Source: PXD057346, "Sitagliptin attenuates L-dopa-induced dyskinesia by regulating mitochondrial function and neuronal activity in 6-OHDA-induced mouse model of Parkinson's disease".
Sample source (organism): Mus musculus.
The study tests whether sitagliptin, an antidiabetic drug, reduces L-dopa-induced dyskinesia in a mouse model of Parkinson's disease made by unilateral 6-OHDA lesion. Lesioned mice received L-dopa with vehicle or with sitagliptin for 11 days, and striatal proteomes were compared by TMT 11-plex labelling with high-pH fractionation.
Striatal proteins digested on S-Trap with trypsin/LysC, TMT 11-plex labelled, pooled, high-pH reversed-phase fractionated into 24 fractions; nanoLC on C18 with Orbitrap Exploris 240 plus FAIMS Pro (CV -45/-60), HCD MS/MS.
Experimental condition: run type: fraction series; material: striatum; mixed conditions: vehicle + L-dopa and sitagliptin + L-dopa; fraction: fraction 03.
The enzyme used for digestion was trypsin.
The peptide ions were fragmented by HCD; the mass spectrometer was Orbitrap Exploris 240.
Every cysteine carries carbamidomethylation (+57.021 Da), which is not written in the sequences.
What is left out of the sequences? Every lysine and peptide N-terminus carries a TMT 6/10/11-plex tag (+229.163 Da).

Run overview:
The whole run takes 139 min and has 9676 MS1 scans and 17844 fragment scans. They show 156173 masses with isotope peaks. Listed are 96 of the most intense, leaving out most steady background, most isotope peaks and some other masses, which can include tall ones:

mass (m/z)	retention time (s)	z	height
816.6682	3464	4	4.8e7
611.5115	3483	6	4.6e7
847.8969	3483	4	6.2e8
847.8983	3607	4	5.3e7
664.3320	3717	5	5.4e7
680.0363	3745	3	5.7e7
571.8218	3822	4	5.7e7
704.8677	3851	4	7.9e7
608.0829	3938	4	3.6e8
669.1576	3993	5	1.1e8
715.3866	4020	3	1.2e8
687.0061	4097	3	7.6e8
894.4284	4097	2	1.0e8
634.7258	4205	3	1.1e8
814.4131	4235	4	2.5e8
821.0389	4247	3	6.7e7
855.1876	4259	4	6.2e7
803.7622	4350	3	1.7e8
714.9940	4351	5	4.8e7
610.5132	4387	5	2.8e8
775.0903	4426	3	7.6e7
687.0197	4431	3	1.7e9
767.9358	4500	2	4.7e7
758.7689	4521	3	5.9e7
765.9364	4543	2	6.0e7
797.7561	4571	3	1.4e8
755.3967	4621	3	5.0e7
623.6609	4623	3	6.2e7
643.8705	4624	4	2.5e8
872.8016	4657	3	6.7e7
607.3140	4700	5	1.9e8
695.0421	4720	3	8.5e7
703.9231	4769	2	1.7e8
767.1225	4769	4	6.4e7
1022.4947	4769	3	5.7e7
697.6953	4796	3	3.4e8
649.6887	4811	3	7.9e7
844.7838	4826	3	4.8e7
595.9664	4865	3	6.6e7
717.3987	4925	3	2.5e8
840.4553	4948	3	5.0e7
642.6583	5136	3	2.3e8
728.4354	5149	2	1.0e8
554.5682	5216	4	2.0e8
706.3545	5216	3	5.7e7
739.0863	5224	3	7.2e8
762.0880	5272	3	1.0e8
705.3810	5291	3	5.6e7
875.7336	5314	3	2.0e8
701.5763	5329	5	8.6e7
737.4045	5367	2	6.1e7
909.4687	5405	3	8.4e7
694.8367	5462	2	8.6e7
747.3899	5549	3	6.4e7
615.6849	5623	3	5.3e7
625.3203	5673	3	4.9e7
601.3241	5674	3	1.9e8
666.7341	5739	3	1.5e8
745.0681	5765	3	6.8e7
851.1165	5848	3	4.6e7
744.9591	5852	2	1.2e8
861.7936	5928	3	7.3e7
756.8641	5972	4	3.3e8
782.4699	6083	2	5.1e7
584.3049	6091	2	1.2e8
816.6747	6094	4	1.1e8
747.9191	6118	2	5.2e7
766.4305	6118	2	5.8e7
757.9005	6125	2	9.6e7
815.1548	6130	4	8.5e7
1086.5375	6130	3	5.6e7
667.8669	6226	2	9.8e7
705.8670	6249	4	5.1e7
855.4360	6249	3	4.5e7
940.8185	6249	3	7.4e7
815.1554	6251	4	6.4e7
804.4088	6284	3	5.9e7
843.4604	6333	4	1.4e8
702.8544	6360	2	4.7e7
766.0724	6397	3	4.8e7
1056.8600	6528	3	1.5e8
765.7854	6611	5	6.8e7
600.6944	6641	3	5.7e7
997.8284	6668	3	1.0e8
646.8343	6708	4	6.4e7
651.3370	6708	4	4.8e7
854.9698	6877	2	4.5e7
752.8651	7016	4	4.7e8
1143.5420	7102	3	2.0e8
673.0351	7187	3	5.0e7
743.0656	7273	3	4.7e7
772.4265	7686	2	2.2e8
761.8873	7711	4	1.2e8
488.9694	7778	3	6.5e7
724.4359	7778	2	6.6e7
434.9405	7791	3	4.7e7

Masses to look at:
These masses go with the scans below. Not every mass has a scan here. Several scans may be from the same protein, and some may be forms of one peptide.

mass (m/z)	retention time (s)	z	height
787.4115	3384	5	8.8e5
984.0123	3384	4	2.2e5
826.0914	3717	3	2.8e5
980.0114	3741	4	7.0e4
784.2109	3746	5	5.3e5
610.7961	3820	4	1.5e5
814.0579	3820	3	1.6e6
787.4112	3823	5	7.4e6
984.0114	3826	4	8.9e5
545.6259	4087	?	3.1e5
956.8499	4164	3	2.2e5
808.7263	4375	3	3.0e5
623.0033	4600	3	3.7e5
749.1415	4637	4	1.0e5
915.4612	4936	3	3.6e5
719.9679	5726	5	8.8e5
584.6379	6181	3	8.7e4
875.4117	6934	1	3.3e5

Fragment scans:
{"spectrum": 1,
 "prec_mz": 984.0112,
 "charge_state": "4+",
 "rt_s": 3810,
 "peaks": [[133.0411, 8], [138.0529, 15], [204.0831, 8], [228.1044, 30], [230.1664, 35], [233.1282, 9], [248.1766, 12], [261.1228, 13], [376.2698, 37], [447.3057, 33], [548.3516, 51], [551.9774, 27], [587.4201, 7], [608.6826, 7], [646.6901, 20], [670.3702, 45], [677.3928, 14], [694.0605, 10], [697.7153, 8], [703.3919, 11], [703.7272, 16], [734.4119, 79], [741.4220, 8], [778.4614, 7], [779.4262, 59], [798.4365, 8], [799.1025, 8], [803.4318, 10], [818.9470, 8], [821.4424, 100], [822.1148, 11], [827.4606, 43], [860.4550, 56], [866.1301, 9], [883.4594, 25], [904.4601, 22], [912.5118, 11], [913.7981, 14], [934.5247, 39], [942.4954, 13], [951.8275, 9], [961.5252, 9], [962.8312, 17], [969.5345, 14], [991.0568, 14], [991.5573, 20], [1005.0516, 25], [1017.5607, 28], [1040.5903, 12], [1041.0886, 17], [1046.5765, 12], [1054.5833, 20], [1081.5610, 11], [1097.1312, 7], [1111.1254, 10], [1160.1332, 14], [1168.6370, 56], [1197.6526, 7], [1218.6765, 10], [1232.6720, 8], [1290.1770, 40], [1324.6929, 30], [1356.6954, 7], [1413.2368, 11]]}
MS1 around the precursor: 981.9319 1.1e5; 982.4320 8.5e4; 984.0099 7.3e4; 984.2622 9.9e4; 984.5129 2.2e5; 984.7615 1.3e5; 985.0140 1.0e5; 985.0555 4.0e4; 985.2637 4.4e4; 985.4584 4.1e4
Hits: {"KPRPTRAEGSDVANAVLDGADCIM(ox)LSGETAK": 0.99}
Fragment matches: C(cam) immonium (133.0411) | cleaved tag (230.1664) | int IM(ox)-28 (233.1282) | int IM(ox) (261.1228) | y1 (376.2698) | y2 (447.3057) | y3 (548.3516) | b11(3+) (551.9774) | b1 (587.4201) | b13(3+) (608.6826) | b14(3+) (646.6901) | b15(3+) (670.3702) | y4 (677.3928) | b16(3+) (703.3919) | b16(3+) M+1 (703.7272) | y5 (734.4119) | b18(3+) (779.4262) | b19(3+) (798.4365) | y6-18 (803.4318) | b11-17(2+) (818.9470) | y6 (821.4424) | b20(3+) (822.1148) | b11(2+) (827.4606) | b21(3+) (860.4550) | b13(2+) (912.5118) | b22(3+) (913.7981) | y7 (934.5247) | b14(2+) (969.5345) | b15(2+) (1005.0516) | y8-64 (1017.5607) | b16(2+) (1054.5833) | y8 (1081.5610) | b17(2+) (1111.1254) | b18-17(2+) (1160.1332) | b18(2+) (1168.6370) | b20(2+) (1232.6720) | b21(2+) (1290.1770)

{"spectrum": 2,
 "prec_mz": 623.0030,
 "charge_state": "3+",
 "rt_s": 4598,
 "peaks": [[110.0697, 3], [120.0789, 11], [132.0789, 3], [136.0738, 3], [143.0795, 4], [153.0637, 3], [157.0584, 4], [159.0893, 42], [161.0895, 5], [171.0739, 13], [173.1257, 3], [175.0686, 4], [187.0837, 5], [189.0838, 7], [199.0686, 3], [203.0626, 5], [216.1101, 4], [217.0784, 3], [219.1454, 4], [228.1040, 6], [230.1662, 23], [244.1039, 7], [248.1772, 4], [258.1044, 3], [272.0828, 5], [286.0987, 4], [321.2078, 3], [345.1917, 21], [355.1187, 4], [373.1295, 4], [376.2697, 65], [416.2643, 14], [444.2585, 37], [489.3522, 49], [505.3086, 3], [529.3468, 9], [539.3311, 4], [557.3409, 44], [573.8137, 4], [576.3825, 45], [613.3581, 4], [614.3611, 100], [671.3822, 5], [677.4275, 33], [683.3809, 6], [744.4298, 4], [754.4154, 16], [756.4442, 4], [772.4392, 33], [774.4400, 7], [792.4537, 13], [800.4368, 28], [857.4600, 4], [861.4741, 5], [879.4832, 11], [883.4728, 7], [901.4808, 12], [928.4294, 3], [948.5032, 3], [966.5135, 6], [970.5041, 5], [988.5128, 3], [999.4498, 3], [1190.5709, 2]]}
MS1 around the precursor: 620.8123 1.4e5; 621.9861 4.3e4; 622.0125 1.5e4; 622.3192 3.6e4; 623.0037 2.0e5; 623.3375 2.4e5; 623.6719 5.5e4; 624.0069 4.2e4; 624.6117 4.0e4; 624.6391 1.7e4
Hits: {"DVIGWTSSDTSLK": 0.99}
Fragment matches: int SS-18 (157.0584) | W immonium (159.0893) | int TS-28 (161.0895) | int TS-18 (171.0739) | int SS (175.0686) | int TS (189.0838) | int DT-18 (199.0686) | int SD (203.0626) | int GW-28 (216.1101) | int DT (217.0784) | cleaved tag (230.1662) | int GW (244.1039) | b1 (345.1917) | y1 (376.2697) | a2 (416.2643) | b2 (444.2585) | y2 (489.3522) | a3 (529.3468) | b3-18 (539.3311) | b3 (557.3409) | y3 (576.3825) | b4 (614.3611) | y4 (677.4275) | a5 (772.4392) | y5-18 (774.4400) | y5 (792.4537) | b5 (800.4368) | y6-18 (861.4741) | y6 (879.4832) | b6-18 (883.4728) | b6 (901.4808) | y7-18 (948.5032) | y7 (966.5135) | b7-18 (970.5041) | b7 (988.5128) | b9 (1190.5709)

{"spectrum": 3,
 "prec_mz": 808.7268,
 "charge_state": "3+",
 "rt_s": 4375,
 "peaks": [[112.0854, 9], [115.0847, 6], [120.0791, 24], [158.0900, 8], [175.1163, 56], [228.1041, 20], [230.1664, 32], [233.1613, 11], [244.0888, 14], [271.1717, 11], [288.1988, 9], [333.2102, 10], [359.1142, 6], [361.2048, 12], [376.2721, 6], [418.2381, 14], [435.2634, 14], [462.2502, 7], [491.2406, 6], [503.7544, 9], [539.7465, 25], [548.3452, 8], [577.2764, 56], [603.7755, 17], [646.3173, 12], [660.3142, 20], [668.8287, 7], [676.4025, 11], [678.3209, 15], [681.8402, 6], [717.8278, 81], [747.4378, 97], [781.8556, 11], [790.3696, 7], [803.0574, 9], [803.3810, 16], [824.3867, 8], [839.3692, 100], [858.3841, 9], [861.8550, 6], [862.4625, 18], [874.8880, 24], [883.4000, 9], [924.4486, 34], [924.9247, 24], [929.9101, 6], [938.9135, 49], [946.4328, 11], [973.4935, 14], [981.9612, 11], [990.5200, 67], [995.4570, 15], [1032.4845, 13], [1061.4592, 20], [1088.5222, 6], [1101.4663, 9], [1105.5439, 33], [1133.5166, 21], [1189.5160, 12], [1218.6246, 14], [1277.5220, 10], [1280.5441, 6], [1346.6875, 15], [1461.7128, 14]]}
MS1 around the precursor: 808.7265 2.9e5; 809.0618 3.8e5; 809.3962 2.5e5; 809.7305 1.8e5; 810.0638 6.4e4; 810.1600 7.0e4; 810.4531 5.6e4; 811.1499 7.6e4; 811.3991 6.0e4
Hits: {"MTDTERDQIDQDAQIFIR": 0.99}
Fragment matches: R-17 immonium (112.0854) | F immonium (120.0791) | y1-17 (158.0900) | y1 (175.1163) | cleaved tag (230.1664) | int DQ (244.0888) | y2-17 (271.1717) | y2 (288.1988) | a1 (333.2102) | int DQD (359.1142) | b1 (361.2048) | y3-17 (418.2381) | y3 (435.2634) | b2 (462.2502) | b7(2+) (539.7465) | y4 (548.3452) | b3 (577.2764) | b8(2+) (603.7755) | b9(2+) (660.3142) | y5 (676.4025) | b4 (678.3209) | b10(2+) (717.8278) | y6 (747.4378) | b11(2+) (781.8556) | b12(2+) (839.3692) | y7 (862.4625) | b13(2+) (874.8880) | y15(2+) (924.4486) | b14-18(2+) (929.9101) | b14(2+) (938.9135) | b6-17 (946.4328) | y8-17 (973.4935) | y16(2+) (981.9612) | y8 (990.5200) | b15(2+) (995.4570) | y17(2+) (1032.4845) | b7-17 (1061.4592) | y9-17 (1088.5222) | y9 (1105.5439) | b8-17 (1189.5160) | y10 (1218.6246) | y11 (1346.6875) | y12 (1461.7128)

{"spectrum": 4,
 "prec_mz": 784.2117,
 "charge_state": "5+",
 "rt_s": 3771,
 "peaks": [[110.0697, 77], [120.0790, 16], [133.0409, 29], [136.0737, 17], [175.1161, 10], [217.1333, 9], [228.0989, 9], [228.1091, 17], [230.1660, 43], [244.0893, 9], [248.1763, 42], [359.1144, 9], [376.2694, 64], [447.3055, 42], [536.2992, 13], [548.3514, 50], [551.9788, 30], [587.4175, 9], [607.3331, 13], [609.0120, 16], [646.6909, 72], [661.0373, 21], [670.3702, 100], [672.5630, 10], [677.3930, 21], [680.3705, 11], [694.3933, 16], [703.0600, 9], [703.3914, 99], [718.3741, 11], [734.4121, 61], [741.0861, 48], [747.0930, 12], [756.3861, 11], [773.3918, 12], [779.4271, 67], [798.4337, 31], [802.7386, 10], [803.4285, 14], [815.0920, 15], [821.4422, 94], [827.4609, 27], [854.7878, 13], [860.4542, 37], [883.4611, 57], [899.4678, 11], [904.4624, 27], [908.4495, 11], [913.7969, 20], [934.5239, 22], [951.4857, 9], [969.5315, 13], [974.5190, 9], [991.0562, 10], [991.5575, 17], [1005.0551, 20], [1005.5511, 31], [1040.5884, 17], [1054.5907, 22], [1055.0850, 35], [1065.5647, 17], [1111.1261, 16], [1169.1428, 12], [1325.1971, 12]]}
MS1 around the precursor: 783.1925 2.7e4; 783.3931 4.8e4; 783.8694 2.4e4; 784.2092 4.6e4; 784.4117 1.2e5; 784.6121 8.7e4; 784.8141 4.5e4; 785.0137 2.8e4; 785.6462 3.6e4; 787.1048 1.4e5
Compared with scan 1, the neutral mass is about 15.99 Da lighter. Shared peaks include scan 1's b22(3+), y1, y2, y3, y4, y5, y6 and y7. Moved by the same mass: that scan's y8 to 1065.5647.
Hits: {"KPRPTRAEGSDVANAVLDGADCIMLSGETAK": 0.99}
Fragment matches: C(cam) immonium (133.0409) | cleaved tag (230.1660) | int DGA (244.0893) | int DGAD (359.1144) | y1 (376.2694) | y2 (447.3055) | y3 (548.3514) | b11(3+) (551.9788) | b1 (587.4175) | b14(3+) (646.6909) | b15(3+) (670.3702) | y4 (677.3930) | b16(3+) (703.3914) | y5 (734.4121) | b17(3+) (741.0861) | b18(3+) (779.4271) | b19(3+) (798.4337) | y6-18 (803.4285) | y6 (821.4422) | b11(2+) (827.4609) | b21(3+) (860.4542) | b22(3+) (913.7969) | y7 (934.5239) | b23(3+) (951.4857) | b14(2+) (969.5315) | b15(2+) (1005.0551) | b15(2+) M+1 (1005.5511) | b16(2+) (1054.5907) | b16(2+) M+1 (1055.0850) | y8 (1065.5647) | b17(2+) (1111.1261)

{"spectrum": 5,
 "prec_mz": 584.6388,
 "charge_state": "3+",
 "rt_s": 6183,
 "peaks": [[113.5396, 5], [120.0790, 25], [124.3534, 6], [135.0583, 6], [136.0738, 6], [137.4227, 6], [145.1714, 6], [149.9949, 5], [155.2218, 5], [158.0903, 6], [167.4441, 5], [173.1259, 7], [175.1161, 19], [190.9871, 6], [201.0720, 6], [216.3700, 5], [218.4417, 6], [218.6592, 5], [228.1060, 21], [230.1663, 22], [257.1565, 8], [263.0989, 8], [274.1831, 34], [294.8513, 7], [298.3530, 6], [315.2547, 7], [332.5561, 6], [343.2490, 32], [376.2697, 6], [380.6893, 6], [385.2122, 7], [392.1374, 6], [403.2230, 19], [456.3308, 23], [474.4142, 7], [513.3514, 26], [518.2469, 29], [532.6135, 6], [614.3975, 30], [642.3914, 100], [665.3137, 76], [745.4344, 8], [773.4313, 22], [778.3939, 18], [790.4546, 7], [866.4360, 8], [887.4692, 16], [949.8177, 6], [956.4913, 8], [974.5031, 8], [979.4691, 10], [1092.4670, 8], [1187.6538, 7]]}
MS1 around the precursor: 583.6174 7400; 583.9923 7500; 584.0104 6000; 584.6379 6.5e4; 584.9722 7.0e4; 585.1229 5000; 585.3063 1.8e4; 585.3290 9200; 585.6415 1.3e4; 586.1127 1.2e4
Hits: {"LIGEMNSLFDEVR": 0.99}
Fragment matches: F immonium (120.0790) | y1-17 (158.0903) | y1 (175.1161) | cleaved tag (230.1663) | y2-17 (257.1565) | int FD (263.0989) | y2 (274.1831) | a1 (315.2547) | b1 (343.2490) | y3-18 (385.2122) | int FDE (392.1374) | y3 (403.2230) | b2 (456.3308) | b3 (513.3514) | y4 (518.2469) | a4 (614.3975) | b4 (642.3914) | y5 (665.3137) | a5 (745.4344) | b5 (773.4313) | y6 (778.3939) | b6 (887.4692) | b7-18 (956.4913) | b7 (974.5031) | y8 (979.4691)

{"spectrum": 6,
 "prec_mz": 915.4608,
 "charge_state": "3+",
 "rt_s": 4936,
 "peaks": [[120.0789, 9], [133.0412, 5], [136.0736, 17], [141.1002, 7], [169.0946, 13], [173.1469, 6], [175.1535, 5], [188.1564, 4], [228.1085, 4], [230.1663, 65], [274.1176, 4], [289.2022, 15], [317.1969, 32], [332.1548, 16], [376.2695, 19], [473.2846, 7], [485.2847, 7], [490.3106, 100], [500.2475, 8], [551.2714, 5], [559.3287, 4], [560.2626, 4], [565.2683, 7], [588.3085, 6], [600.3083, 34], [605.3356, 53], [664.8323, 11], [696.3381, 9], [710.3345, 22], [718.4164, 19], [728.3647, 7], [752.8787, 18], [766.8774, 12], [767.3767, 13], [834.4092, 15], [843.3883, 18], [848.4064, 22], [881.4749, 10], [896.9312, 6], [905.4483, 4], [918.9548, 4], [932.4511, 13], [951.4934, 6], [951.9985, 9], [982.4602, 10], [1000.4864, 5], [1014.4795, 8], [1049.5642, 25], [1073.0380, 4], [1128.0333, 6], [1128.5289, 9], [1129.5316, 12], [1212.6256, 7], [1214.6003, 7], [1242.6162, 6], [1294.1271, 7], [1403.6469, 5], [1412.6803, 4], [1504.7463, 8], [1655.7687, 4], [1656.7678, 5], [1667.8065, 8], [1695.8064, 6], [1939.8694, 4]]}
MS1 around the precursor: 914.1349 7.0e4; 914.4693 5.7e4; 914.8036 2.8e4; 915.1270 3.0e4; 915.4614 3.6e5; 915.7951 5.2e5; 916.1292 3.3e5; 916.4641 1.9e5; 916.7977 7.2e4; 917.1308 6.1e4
Hits: {"SPADQDRFICIYPAYLN(deam)NK": 0.99}
Fragment matches: F immonium (120.0789) | C(cam) immonium (133.0412) | Y immonium (136.0736) | int PA-28 (141.1002) | int PA (169.0946) | cleaved tag (230.1663) | int IC (274.1176) | a1 (289.2022) | b1 (317.1969) | int YPA (332.1548) | y1 (376.2695) | y2-17 (473.2846) | b3 (485.2847) | y2 (490.3106) | b7(2+) (500.2475) | int PAYLN(deam) (560.2626) | b8-17(2+) (565.2683) | y3-17 (588.3085) | b4 (600.3083) | y3 (605.3356) | b10(2+) (710.3345) | y4 (718.4164) | b5 (728.3647) | b11(2+) (766.8774) | b11(2+) M+1 (767.3767) | b6 (843.3883) | b12(2+) (848.4064) | y5 (881.4749) | b13(2+) (896.9312) | b14(2+) (932.4511) | y13(2+) (951.4934) | y13(2+) M+1 (951.9985) | b7-17 (982.4602) | y14-17(2+) (1000.4864) | y7 (1049.5642) | y15(2+) (1073.0380) | b17(2+) (1128.0333) | b17(2+) M+1 (1128.5289) | b8-17 (1129.5316) | y8 (1212.6256) | y18(2+) (1214.6003) | b9-17 (1242.6162) | a12 (1667.8065) | b12 (1695.8064)

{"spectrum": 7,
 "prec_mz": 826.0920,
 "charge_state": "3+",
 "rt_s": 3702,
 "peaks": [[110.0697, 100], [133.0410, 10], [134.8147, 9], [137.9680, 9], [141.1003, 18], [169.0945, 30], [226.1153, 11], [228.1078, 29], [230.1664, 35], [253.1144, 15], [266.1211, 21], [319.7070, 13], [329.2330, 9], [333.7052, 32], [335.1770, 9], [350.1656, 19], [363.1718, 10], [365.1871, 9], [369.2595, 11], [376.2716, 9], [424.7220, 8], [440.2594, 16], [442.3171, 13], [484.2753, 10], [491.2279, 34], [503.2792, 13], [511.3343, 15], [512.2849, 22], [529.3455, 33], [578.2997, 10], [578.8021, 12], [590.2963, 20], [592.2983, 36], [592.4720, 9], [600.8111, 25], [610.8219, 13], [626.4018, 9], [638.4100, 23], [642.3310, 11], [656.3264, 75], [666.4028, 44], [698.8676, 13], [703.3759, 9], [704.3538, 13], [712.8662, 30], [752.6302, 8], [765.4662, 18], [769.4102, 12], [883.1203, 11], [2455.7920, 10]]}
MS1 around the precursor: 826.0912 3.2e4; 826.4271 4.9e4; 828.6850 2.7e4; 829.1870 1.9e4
Hits: {"VLSHVNSGCQLLPQHQVPAY": 0.99}
Fragment matches: H immonium (110.0697) | C(cam) immonium (133.0410) | int PA-28 (141.1003) | int PA (169.0945) | int PQ (226.1153) | cleaved tag (230.1664) | y2 (253.1144) | int QH (266.1211) | b1 (329.2330) | b4(2+) (333.7052) | y3 (350.1656) | int PQH (363.1718) | int HQV (365.1871) | b6(2+) (440.2594) | b2 (442.3171) | int PQHQ (491.2279) | b8-18(2+) (503.2792) | b3-18 (511.3343) | b8(2+) (512.2849) | b3 (529.3455) | int PQHQV (590.2963) | b9(2+) (592.2983) | a4 (638.4100) | b10(2+) (656.3264) | b4 (666.4028) | b11-17(2+) (704.3538) | b11(2+) (712.8662) | b5 (765.4662) | b12(2+) (769.4102)

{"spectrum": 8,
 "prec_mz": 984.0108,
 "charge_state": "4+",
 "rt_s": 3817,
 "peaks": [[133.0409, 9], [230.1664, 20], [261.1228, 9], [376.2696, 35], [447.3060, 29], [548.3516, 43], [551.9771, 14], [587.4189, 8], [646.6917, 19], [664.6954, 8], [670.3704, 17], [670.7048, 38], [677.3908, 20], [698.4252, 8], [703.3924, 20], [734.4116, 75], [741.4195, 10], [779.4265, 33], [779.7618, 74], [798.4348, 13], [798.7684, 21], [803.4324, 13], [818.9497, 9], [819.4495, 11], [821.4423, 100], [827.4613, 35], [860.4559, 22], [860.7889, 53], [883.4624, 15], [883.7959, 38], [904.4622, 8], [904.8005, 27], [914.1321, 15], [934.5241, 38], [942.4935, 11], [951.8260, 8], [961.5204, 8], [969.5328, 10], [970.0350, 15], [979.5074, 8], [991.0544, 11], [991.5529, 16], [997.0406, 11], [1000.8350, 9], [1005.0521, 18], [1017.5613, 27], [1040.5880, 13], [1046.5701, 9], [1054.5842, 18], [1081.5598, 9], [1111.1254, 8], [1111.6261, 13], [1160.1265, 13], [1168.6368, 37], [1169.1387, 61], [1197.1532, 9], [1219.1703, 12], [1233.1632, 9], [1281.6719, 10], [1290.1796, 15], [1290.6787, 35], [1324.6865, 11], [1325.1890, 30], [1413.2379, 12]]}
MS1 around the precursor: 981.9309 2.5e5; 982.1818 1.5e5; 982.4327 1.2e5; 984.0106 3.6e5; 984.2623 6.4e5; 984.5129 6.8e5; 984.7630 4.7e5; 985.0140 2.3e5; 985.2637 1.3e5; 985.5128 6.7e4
Same precursor as scan 1 and at about the same time. The peaks in common include scan 1's y1, y2, y3, y4, y5, y6, y7 and y8.
Hits: {"KPRPTRAEGSDVANAVLDGADCIM(ox)LSGETAK": 0.99}
Fragment matches: C(cam) immonium (133.0409) | cleaved tag (230.1664) | int IM(ox) (261.1228) | y1 (376.2696) | y2 (447.3060) | y3 (548.3516) | b11(3+) (551.9771) | b1 (587.4189) | b14(3+) (646.6917) | b15(3+) (670.3704) | b15(3+) M+1 (670.7048) | y4 (677.3908) | b16(3+) (703.3924) | y5 (734.4116) | b18(3+) (779.4265) | b18(3+) M+1 (779.7618) | b19(3+) (798.4348) | b19(3+) M+1 (798.7684) | y6-18 (803.4324) | b11-17(2+) (818.9497) | b11-17(2+) M+1 (819.4495) | y6 (821.4423) | b11(2+) (827.4613) | b21(3+) (860.4559) | b21(3+) M+1 (860.7889) | y7 (934.5241) | b14(2+) (969.5328) | b14(2+) M+1 (970.0350) | parent-18(4+) (979.5074) | b15(2+) (1005.0521) | y8-64 (1017.5613) | b16(2+) (1054.5842) | y8 (1081.5598) | b17(2+) (1111.1254) | b17(2+) M+1 (1111.6261) | b18-17(2+) (1160.1265) | b18(2+) (1168.6368) | b18(2+) M+1 (1169.1387) | b19(2+) (1197.1532) | b21-17(2+) (1281.6719) | b21(2+) (1290.1796) | y10-64 (1290.6787)

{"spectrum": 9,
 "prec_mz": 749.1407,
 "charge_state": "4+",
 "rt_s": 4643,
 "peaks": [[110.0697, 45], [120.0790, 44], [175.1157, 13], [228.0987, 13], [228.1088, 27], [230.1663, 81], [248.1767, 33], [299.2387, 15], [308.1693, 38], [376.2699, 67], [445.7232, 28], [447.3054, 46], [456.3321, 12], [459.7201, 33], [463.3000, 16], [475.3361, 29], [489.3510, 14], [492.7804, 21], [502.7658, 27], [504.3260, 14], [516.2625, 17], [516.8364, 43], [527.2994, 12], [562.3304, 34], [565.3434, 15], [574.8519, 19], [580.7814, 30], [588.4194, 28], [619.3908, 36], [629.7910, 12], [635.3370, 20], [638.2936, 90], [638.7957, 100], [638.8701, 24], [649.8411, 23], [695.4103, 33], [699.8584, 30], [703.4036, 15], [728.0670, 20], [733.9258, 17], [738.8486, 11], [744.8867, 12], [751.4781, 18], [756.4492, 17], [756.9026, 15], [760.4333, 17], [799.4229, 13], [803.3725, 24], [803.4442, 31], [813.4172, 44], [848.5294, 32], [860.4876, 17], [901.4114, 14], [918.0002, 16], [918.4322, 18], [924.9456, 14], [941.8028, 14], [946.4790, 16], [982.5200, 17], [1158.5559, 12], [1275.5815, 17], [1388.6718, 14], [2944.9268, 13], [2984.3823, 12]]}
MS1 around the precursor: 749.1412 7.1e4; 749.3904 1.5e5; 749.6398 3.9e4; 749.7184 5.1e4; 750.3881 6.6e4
Hits: {"RNDSSELEDLSELEDLKDAK": 0.99}
Fragment matches: cleaved tag (230.1663) | b3(2+) (308.1693) | y1 (376.2699) | y2 (447.3054) | b6(2+) (459.7201) | b7(2+) (516.2625) | y5(2+) (516.8364) | y3 (562.3304) | y6-18(2+) (565.3434) | b8(2+) (580.7814) | b9(2+) (638.2936) | b9(2+) M+1 (638.7957) | y7(2+) (638.8701) | y8(2+) (695.4103) | parent-17(4+) (744.8867) | y10(2+) (803.4442) | b6-17 (901.4114) | b6 (918.4322) | b9 (1275.5815) | b10 (1388.6718)

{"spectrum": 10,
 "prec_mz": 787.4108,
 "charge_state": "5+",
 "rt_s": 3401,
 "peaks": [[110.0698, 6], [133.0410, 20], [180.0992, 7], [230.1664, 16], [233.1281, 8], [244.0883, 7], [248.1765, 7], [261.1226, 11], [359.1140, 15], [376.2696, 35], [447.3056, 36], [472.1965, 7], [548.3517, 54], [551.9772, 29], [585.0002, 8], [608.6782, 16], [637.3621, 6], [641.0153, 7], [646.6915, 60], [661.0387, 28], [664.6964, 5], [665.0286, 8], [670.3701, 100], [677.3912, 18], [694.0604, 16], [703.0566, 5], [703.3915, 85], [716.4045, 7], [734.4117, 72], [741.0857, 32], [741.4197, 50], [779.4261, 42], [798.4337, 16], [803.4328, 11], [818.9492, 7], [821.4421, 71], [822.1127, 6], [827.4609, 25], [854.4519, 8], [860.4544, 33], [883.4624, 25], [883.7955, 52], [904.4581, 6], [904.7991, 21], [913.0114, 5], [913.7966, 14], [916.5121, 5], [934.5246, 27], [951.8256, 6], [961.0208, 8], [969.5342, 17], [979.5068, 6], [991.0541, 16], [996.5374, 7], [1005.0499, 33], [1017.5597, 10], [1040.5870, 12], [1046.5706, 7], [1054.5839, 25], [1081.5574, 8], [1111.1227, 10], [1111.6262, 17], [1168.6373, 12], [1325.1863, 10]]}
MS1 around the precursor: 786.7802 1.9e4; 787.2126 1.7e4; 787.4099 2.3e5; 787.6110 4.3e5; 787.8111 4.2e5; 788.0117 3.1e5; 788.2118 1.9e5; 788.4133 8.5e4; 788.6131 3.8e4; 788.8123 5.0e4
The same neutral mass as scan 1, in a different charge state, but 7 min earlier. Recurring here: scan 1's y1, y2, y3, y4, y5, y6, y7 and y8.
Hits: {"KPRPTRAEGSDVANAVLDGADCIM(ox)LSGETAK": 0.99}
Fragment matches: C(cam) immonium (133.0410) | cleaved tag (230.1664) | int IM(ox)-28 (233.1281) | int DGA (244.0883) | int IM(ox) (261.1226) | int DGAD (359.1140) | y1 (376.2696) | y2 (447.3056) | y3 (548.3517) | b11(3+) (551.9772) | b12(3+) (585.0002) | b13(3+) (608.6782) | b14(3+) (646.6915) | b15(3+) (670.3701) | y4 (677.3912) | b16(3+) (703.3915) | y5-18 (716.4045) | y5 (734.4117) | b17(3+) (741.0857) | b17(3+) M+1 (741.4197) | b18(3+) (779.4261) | b19(3+) (798.4337) | y6-18 (803.4328) | b11-17(2+) (818.9492) | y6 (821.4421) | b20(3+) (822.1127) | b11(2+) (827.4609) | b21(3+) (860.4544) | b22(3+) (913.7966) | y7-18 (916.5121) | y7 (934.5246) | b14-17(2+) (961.0208) | b14(2+) (969.5342) | b15-17(2+) (996.5374) | b15(2+) (1005.0499) | y8-64 (1017.5597) | b16(2+) (1054.5839) | y8 (1081.5574) | b17(2+) (1111.1227) | b17(2+) M+1 (1111.6262) | b18(2+) (1168.6373)

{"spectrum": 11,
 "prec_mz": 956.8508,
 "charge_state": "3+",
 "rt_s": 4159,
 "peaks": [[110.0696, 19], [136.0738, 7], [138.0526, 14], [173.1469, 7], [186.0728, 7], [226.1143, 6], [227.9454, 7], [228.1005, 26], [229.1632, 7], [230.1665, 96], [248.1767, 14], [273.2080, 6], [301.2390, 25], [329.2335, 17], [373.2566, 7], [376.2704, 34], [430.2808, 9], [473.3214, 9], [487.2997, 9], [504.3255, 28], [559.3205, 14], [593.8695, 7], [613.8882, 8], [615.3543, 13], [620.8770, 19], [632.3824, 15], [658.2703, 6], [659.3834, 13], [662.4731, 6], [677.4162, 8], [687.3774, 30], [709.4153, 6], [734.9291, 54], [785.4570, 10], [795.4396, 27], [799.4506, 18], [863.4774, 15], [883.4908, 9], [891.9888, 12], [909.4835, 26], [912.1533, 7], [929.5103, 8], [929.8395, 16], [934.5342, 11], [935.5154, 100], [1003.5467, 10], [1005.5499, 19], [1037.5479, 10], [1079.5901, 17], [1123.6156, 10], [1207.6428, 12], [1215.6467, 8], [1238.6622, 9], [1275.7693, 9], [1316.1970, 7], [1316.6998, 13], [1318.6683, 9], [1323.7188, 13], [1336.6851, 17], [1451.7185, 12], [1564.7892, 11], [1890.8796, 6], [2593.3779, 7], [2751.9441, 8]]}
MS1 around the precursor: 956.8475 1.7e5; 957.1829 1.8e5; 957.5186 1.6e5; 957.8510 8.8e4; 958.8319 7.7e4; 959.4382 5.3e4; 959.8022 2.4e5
Hits: {"VTEQLM(ox)KLDEQGLNYQQK": 0.99}
Fragment matches: Y immonium (136.0738) | cleaved tag (230.1665) | a1 (301.2390) | b1 (329.2335) | y1 (376.2704) | b2 (430.2808) | y2-17 (487.2997) | y2 (504.3255) | b3 (559.3205) | y3-17 (615.3543) | y3 (632.3824) | a4 (659.3834) | b4 (687.3774) | b8(2+) (709.4153) | y4 (795.4396) | b6-64 (883.4908) | y5 (909.4835) | parent-64(3+) (935.5154) | y6-17 (1005.5499) | b14(2+) (1037.5479) | y7 (1079.5901) | y8 (1207.6428) | y9-18 (1318.6683) | y9 (1336.6851) | y10 (1451.7185) | y11 (1564.7892)

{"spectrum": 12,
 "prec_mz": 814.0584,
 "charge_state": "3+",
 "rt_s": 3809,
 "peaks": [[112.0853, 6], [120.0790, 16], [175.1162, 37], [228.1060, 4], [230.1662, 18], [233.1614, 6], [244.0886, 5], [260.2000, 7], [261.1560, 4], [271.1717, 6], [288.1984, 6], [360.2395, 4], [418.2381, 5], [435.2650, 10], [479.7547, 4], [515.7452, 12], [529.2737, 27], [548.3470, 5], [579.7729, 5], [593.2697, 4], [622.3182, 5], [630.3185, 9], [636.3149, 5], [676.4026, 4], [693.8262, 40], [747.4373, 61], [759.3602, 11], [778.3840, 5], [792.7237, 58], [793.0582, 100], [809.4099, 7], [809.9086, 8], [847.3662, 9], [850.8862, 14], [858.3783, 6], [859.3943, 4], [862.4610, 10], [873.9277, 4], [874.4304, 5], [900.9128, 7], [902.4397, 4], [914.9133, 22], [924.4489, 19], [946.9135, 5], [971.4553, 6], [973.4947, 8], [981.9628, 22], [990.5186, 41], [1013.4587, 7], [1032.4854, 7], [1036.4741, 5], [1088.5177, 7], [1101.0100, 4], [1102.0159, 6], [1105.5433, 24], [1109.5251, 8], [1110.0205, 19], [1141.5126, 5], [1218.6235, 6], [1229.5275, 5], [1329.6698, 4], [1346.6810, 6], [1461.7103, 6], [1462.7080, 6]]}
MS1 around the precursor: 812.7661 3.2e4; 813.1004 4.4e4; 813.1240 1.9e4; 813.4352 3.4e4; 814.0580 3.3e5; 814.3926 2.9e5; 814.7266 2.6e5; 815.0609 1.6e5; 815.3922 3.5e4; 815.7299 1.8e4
Relative to scan 3, the neutral mass is about 15.99 Da heavier. The peaks in common include scan 3's y8, y9, y10, y11, y12, y15(2+), y16(2+) and y17(2+). Moved by the same mass, divided by the ion's charge: that scan's b3 to 593.2697, b12(2+) to 847.3662, b14(2+) to 946.9135.
Hits: {"M(ox)TDTERDQIDQDAQIFIR": 0.99}
Fragment matches: R-17 immonium (112.0853) | F immonium (120.0790) | y1 (175.1162) | cleaved tag (230.1662) | int IF-28 (233.1614) | int DQ (244.0886) | int IF (261.1560) | y2-17 (271.1717) | y2 (288.1984) | y3-17 (418.2381) | y3 (435.2650) | b3-64 (529.2737) | y4 (548.3470) | b3 (593.2697) | b4-64 (630.3185) | y5 (676.4026) | y6 (747.4373) | b5-64 (759.3602) | parent-64(3+) (792.7237) | parent-64(3+) M+1 (793.0582) | y13(2+) (809.4099) | y13(2+) M+1 (809.9086) | b12(2+) (847.3662) | y7 (862.4610) | y14(2+) (873.9277) | y14(2+) M+1 (874.4304) | y15(2+) (924.4489) | b14(2+) (946.9135) | y8-17 (973.4947) | y16(2+) (981.9628) | y8 (990.5186) | y17(2+) (1032.4854) | y9-17 (1088.5177) | y9 (1105.5433) | y10 (1218.6235) | y11 (1346.6810) | y12 (1461.7103) | y12 M+1 (1462.7080)

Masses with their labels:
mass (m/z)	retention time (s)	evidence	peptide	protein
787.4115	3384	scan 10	KPRPTRAEGSDVANAVLDGADCIM(ox)LSGETAK	Pkm
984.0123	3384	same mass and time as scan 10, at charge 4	KPRPTRAEGSDVANAVLDGADCIM(ox)LSGETAK	Pkm
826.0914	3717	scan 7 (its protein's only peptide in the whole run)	VLSHVNSGCQLLPQHQVPAY	Jund (rests on one peptide)
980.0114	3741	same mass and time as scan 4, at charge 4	KPRPTRAEGSDVANAVLDGADCIMLSGETAK	Pkm
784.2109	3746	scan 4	KPRPTRAEGSDVANAVLDGADCIMLSGETAK	Pkm
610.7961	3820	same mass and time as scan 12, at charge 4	M(ox)TDTERDQIDQDAQIFIR	Stx18
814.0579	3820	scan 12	M(ox)TDTERDQIDQDAQIFIR	Stx18
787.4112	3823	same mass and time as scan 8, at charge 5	KPRPTRAEGSDVANAVLDGADCIM(ox)LSGETAK	Pkm
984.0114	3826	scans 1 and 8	KPRPTRAEGSDVANAVLDGADCIM(ox)LSGETAK	Pkm
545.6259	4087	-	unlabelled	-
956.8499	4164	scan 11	VTEQLM(ox)KLDEQGLNYQQK	Sipa1l1
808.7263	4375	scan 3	MTDTERDQIDQDAQIFIR	Stx18
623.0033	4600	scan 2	DVIGWTSSDTSLK	Sipa1l1
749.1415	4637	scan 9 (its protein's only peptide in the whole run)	RNDSSELEDLSELEDLKDAK	Smarcad1 (rests on one peptide)
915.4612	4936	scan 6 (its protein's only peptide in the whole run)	SPADQDRFICIYPAYLN(deam)NK	Srp19 (rests on one peptide)
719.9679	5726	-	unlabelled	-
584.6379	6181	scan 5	LIGEMNSLFDEVR	Stx18
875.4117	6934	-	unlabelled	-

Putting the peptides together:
- Scans 2 and 11: 2 peptides of Signal-induced proliferation-associated 1-like protein 1 (Sipa1l1, Q8C0T5). These scans cover residues 595-612 and 903-915 of its 1782 residues.
- Scans 3, 5 and 12: 2 peptides of Syntaxin-18 (Stx18, Q8VDS8). These scans cover residues 88-105 and 241-253 of its 334 residues.